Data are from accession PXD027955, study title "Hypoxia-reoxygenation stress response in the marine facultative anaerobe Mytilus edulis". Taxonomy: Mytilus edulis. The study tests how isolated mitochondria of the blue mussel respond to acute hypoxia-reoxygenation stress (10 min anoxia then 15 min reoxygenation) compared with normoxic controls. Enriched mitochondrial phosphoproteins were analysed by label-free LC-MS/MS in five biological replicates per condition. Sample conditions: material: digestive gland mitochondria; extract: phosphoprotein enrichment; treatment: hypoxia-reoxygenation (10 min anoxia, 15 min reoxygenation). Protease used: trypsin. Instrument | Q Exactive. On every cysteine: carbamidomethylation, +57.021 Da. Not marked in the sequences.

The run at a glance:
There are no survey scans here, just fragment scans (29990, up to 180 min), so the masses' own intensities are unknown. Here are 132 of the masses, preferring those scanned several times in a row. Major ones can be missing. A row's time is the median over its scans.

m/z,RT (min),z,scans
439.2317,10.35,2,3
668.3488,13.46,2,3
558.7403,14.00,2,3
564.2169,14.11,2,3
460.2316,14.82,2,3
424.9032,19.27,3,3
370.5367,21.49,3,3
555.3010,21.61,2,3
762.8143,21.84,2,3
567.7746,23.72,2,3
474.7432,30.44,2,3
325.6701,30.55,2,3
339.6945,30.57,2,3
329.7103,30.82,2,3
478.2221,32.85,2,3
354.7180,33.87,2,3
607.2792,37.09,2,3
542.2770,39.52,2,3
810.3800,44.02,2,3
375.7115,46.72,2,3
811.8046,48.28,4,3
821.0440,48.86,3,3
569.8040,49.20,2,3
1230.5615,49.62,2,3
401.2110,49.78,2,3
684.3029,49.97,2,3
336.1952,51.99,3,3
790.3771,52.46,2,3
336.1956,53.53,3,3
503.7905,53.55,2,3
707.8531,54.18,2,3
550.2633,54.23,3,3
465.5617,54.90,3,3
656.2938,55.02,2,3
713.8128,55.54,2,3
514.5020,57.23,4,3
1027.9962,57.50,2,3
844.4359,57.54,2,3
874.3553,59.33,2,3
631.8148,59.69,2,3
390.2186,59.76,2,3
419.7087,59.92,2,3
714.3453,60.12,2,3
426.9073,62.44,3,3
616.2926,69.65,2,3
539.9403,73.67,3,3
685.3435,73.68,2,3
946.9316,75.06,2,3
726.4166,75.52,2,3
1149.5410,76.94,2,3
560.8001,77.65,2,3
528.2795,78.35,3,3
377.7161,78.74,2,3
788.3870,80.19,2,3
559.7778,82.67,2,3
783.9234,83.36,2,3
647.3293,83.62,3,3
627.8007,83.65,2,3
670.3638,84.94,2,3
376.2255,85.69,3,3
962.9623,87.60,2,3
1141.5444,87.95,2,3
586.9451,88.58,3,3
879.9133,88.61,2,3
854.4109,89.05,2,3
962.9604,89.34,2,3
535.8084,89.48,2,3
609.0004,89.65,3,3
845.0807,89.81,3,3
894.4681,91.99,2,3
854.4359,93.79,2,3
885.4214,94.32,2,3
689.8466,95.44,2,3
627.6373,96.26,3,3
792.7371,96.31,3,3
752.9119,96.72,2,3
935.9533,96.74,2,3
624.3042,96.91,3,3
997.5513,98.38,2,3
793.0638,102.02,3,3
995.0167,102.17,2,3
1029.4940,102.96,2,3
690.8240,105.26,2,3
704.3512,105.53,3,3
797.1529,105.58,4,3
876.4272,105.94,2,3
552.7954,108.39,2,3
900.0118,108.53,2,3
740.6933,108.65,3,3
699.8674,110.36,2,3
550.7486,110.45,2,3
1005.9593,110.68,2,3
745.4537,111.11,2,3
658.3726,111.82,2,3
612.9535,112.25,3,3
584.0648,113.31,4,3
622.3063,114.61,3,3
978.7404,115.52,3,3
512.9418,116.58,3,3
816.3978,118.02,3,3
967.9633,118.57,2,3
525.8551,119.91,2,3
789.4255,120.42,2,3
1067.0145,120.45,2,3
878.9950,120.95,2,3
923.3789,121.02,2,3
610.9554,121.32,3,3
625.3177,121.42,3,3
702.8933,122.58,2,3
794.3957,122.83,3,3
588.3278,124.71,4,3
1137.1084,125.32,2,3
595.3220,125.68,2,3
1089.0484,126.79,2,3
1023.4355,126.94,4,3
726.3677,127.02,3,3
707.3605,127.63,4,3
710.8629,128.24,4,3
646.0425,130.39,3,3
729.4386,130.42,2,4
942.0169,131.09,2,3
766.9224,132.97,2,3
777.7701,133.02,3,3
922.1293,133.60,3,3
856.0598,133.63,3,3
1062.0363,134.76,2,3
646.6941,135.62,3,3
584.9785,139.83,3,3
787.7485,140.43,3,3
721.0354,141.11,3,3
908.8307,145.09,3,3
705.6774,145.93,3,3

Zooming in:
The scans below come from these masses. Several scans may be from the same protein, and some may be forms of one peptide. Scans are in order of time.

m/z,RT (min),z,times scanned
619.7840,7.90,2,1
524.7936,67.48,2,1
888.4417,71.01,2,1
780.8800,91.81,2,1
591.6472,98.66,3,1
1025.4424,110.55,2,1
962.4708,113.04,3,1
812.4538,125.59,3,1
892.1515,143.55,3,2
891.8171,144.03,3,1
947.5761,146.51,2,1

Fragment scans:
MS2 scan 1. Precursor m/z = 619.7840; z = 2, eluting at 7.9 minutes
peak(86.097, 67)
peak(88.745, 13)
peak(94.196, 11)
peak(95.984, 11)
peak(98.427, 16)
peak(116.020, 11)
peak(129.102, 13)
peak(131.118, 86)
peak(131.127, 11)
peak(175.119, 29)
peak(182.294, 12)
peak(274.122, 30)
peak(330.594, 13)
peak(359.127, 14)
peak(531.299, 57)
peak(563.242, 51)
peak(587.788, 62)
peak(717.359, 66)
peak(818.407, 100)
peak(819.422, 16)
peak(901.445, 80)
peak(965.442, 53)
Peptide matches:
1) LCM[Oxidation]TGEGGNKR (prob. 99%)
What each peak is:
86.10 immonium L/I
175.12 y1
274.12 b2
531.30 y5
563.24 y10++
587.79 p-CH4SO++
717.36 y7
818.41 y8
901.45 y9-CH4SO
965.44 y9

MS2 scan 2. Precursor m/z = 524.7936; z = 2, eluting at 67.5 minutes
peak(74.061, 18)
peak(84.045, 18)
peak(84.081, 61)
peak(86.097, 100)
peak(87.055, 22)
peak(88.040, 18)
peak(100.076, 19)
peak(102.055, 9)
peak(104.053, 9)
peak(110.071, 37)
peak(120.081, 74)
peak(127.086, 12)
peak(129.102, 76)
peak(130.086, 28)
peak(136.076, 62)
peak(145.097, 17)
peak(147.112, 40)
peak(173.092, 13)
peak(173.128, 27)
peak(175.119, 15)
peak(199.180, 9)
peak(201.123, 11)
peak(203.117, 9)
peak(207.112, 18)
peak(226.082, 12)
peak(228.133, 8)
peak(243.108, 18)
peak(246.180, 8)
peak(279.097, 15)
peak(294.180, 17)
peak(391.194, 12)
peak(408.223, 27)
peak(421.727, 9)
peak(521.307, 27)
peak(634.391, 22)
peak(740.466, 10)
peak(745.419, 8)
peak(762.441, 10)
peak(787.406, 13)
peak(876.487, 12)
Peptide matches:
1) ATNQLLNFK (prob. 99%)
What each peak is:
74.06 immonium T
84.05 immonium Q-NH3
84.08 immonium K-NH3
86.10 immonium L/I
87.06 immonium N
120.08 immonium F
129.10 y1-H2O
130.09 y1-NH3
145.10 a2
147.11 y1
173.09 b2
228.13 internal LN
243.11 internal NQ
294.18 y2
391.19 y3-NH3
408.22 y3
521.31 y4
634.39 y5
745.42 y6-NH3
762.44 y6
876.49 y7

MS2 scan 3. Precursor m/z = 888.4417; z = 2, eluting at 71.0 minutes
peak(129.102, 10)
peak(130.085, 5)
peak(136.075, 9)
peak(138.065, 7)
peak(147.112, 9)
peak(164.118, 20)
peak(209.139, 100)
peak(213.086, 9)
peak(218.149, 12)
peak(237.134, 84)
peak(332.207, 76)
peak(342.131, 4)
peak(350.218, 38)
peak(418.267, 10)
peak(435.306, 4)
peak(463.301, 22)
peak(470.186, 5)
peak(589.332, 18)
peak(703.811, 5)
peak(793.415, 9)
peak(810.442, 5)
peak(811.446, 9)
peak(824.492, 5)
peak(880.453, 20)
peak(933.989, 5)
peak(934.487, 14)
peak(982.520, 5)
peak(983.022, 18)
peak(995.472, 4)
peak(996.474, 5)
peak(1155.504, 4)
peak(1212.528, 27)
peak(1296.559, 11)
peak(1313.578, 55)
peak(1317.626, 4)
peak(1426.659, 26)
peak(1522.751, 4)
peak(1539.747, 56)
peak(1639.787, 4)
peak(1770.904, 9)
Peptide matches:
1) HVLITGCDSGFGNSLAK (prob. 99%)
What each peak is:
129.10 y1-H2O
130.09 y1-NH3
147.11 y1
209.14 a2
218.15 y2
237.13 b2
332.21 b3-H2O
350.22 b3
418.27 y4
435.31 a4
463.30 b4
589.33 y6
793.42 y8
880.45 y9
995.47 y10
996.47 y10 13C
1155.50 y11
1212.53 y12
1296.56 y13-NH3
1313.58 y13
1426.66 y14
1539.75 y15

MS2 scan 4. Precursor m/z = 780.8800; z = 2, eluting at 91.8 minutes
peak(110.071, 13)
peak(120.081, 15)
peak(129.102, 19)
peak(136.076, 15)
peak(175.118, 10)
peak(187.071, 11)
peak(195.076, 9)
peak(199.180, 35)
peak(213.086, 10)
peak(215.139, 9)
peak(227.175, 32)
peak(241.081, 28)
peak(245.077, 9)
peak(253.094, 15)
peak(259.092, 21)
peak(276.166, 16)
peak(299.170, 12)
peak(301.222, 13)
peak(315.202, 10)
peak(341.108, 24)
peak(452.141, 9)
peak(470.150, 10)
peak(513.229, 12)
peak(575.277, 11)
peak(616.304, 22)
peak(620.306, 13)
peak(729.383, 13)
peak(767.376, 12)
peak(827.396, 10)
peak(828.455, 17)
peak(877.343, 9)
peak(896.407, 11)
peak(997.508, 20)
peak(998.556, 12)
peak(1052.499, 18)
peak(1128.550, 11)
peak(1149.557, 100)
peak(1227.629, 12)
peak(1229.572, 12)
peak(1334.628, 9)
Peptide matches:
1) M[Oxidation]WNDGIVLPQDTR (prob. 99%)
What each peak is:
175.12 y1
276.17 y2
616.30 y5
729.38 y6
828.46 y7
998.56 y9
1227.63 y11

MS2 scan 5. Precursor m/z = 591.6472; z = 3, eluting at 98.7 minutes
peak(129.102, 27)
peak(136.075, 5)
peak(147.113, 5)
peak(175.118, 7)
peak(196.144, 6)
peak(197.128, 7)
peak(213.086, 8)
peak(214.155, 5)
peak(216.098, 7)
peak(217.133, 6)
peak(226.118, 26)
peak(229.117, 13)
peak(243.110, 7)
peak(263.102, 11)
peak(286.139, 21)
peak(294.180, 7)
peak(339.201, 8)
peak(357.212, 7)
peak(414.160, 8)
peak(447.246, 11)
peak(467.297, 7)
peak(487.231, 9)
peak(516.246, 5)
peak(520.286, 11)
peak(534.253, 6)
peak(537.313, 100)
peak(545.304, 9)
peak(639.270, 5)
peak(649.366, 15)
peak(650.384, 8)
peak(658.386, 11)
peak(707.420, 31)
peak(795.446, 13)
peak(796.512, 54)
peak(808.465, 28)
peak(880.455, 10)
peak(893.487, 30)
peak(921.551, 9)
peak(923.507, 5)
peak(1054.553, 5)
Peptide matches:
1) KIPQPDSNPFNQLFK (prob. 90%)
What each peak is:
129.10 y1-H2O
147.11 y1
294.18 y2
447.25 y7++
467.30 b4
649.37 y5
880.46 b8
893.49 y7
Apparently also in the isolation window: FDLTGIPPAPR, charge 2, m/z 592.33; its peaks: y1 175.12, b2 263.10, b5 534.25, y5 537.31, y7 707.42, y8 808.47, y9 921.55

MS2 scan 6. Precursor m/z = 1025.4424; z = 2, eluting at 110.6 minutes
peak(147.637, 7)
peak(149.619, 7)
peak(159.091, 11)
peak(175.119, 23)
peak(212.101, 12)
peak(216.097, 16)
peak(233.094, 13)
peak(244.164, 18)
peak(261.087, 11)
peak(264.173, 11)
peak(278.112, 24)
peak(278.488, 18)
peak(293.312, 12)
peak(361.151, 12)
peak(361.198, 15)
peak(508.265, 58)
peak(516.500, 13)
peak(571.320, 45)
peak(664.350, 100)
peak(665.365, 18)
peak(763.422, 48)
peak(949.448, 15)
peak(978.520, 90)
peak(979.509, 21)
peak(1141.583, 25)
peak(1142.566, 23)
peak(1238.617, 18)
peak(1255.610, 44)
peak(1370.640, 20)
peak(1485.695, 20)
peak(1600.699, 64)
Peptide matches:
1) YNTADDDNYSQVGVFWR (prob. 90%)
What each peak is:
159.09 immonium W
175.12 y1
216.10 internal NT
261.09 b2-NH3
278.11 b2
361.15 b3-H2O
361.20 y2
508.27 y3
664.35 y5
763.42 y6
978.52 y8
1141.58 y9
1255.61 y10
1370.64 y11
1485.70 y12
1600.70 y13

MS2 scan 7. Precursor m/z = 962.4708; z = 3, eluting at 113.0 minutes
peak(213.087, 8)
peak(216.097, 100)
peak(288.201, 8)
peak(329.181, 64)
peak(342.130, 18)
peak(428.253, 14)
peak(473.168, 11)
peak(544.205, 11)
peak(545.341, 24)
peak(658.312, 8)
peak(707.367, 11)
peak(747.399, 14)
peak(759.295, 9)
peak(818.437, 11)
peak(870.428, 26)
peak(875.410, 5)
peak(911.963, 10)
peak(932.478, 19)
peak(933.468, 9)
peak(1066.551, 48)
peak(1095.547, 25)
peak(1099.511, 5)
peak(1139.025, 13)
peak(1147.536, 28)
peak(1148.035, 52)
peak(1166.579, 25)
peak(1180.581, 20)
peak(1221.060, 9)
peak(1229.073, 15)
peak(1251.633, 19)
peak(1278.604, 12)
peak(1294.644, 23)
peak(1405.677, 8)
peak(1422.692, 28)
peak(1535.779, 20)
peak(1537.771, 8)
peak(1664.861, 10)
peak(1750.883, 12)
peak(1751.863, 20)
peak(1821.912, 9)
Peptide matches:
1) TNIVYPDEMASQLQQAYNASDKEIR selected as M+1 (prob. 99%)
What each peak is:
213.09 internal PD
216.10 b2
288.20 y2
329.18 b3
342.13 internal PDE
428.25 b4
473.17 internal PDEM
544.21 internal PDEMA
545.34 y4
747.40 y6
818.44 y7
932.48 y8
1095.55 y9
1139.03 y20-NH3++
1147.54 y20++
1148.04 y20++ 13C
1166.58 y10
1229.07 y21++
1278.60 y22++
1294.64 y11
1405.68 y12-NH3
1422.69 y12
1535.78 y13
1750.88 y15
1821.91 y16

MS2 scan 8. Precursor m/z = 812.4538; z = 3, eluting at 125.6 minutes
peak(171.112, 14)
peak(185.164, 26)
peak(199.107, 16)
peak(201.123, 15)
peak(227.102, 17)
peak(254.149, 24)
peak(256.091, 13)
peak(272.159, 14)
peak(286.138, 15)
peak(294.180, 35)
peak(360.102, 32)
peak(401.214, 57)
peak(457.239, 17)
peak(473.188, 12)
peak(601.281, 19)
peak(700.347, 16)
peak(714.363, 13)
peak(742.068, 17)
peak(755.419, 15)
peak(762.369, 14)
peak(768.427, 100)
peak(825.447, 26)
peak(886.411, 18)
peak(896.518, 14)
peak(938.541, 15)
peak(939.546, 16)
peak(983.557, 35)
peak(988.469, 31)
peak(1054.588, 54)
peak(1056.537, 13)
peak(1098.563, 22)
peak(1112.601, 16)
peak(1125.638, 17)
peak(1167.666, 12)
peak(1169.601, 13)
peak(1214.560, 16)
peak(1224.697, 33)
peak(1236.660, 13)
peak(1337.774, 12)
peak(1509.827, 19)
Peptide matches:
1) VLKDEDILGDLGLASKPTLYFK (prob. 99%)
What each peak is:
171.11 internal LG
185.16 a2
199.11 internal PT
254.15 internal LAS-H2O
272.16 internal LAS
286.14 internal LGD
294.18 y2
360.10 internal DED
457.24 y3
473.19 internal DEDI
700.35 b6
755.42 y14++
768.43 y6
825.45 b16-H2O++
896.52 y7
1054.59 y9
1098.56 b10
1167.67 y10
1224.70 y11
1337.77 y12
1509.83 y14

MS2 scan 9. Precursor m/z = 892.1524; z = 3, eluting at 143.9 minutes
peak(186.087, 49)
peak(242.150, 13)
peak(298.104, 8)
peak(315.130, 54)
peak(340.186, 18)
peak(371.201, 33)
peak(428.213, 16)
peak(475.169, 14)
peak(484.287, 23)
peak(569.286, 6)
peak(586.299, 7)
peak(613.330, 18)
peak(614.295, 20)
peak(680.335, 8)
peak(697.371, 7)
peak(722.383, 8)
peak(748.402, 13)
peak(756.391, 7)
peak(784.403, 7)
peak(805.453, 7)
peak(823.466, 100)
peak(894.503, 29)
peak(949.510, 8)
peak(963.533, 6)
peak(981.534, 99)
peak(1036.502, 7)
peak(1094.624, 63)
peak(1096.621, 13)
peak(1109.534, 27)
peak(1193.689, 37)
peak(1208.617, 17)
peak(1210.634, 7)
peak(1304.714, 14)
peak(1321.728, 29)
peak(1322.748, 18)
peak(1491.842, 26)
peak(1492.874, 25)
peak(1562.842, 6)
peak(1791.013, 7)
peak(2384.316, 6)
Peptide matches:
1) GQELWGLVNNAGLQVISAPLELHSK selected as M+1 (prob. 95%)
What each peak is:
186.09 b2
242.15 internal LQ
298.10 b3-NH3
315.13 b3
340.19 internal PLE
371.20 y3
428.21 b4
484.29 y4
586.30 a5
613.33 y5
614.30 b5
784.40 b7
805.45 y7-H2O
823.47 y7
894.50 y8
963.53 y9-H2O
981.53 y9
1094.62 y10
1193.69 y11
1304.71 y12-NH3
1491.84 y14

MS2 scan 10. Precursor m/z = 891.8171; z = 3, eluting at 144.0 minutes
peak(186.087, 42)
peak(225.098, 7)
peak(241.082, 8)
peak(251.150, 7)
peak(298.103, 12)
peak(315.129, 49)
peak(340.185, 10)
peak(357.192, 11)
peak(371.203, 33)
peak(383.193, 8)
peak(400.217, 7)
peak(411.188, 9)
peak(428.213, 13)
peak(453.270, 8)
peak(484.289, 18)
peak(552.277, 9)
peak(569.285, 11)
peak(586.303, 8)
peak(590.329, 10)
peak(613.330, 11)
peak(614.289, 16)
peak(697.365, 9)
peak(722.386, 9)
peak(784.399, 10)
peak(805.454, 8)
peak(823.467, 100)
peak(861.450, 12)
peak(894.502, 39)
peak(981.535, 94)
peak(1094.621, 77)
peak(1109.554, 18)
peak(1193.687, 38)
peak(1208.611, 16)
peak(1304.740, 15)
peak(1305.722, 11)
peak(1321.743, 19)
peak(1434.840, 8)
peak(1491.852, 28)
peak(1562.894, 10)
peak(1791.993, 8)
Peptide matches:
1) GQELWGLVNNAGLQVISAPLELHSK (prob. 99%)
What each peak is:
186.09 b2
225.10 internal HS
251.15 internal LH
298.10 b3-NH3
315.13 b3
340.19 internal PLE
357.19 internal LWG
371.20 y3
400.22 a4
411.19 b4-NH3
428.21 b4
453.27 internal PLEL
484.29 y4
590.33 internal PLELH
613.33 y5
614.29 b5
784.40 b7
805.45 y7-H2O
823.47 y7
894.50 y8
981.54 y9
1094.62 y10
1193.69 y11
1321.74 y12
1434.84 y13
1491.85 y14
1562.89 y15

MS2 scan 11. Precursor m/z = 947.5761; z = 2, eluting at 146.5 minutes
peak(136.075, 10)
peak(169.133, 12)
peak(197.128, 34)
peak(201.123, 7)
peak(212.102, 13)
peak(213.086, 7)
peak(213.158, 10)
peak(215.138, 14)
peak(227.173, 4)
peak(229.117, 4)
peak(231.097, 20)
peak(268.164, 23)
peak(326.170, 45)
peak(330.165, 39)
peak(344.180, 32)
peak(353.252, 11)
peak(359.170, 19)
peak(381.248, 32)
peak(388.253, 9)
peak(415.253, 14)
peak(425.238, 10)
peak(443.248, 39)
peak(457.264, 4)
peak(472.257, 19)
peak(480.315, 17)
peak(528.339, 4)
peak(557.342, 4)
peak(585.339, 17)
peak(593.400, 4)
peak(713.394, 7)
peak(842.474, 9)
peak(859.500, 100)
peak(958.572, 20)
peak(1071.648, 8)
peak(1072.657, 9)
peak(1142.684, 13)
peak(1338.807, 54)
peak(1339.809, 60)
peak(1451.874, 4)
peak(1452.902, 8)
Peptide matches:
1) ITEVLPVALVPNFILQK (prob. 99%)
What each peak is:
197.13 b2-H2O
201.12 internal EV-CO
212.10 internal PN
213.09 internal TE-H2O
213.16 internal VL
215.14 b2
227.17 internal IL
229.12 internal EV
231.10 internal TE
268.16 internal PVA
326.17 b3-H2O
330.17 internal TEV
344.18 b3
359.17 internal PNF
381.25 internal LPVA
388.25 y3
415.25 a4
425.24 b4-H2O
443.25 b4
480.32 internal PVALV
585.34 internal PNFIL
713.39 internal PNFILQ
842.47 y7-NH3
859.50 y7
958.57 y8
1071.65 y9
1072.66 y9 13C
1142.68 y10
1338.81 y12
1339.81 y12 13C
1451.87 y13

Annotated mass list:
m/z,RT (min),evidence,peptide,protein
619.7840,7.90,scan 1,LCM[Oxidation]TGEGGNKR,alanine transaminase (A0A8S3T1M6)
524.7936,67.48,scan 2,ATNQLLNFK,Catalase (A0A8S3TQL2)
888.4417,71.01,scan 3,HVLITGCDSGFGNSLAK,RDH16 (A0A8S3RD90)
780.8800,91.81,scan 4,M[Oxidation]WNDGIVLPQDTR,methylcrotonoyl-CoA carboxylase (A0A8S3QJ40)
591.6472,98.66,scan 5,KIPQPDSNPFNQLFK,very-long-chain enoyl-CoA reductase (A0A8S3R6L9)
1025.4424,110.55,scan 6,YNTADDDNYSQVGVFWR,Catalase (A0A8S3TQL2)
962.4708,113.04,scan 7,TNIVYPDEMASQLQQAYNASDKEIR selected as M+1,RDH16 (A0A8S3RD90)
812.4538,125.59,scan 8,VLKDEDILGDLGLASKPTLYFK,very-long-chain enoyl-CoA reductase (A0A8S3R6L9)
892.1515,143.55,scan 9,GQELWGLVNNAGLQVISAPLELHSK selected as M+1,RDH16 (A0A8S3RD90)
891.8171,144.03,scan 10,GQELWGLVNNAGLQVISAPLELHSK,RDH16 (A0A8S3RD90)
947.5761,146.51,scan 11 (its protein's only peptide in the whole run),ITEVLPVALVPNFILQK,Histone deacetylase 11 (A0A8S3ULG6) (rests on one peptide)

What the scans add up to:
- Scans 2 and 6: 2 peptides of Catalase (MEDL_48539, A0A8S3TQL2). These scans cover residues 7-15 and 421-437 of its 504 residues.
- Scans 3, 7, 9 and 10: 3 peptides of RDH16 (MEDL_20250, A0A8S3RD90). These scans cover residues 35-51, 108-132 and 212-236 of its 316 residues.
- Scans 5 and 8: 2 peptides of very-long-chain enoyl-CoA reductase (MEDL_17053, A0A8S3R6L9). These scans cover residues 55-76 and 223-237 of its 304 residues.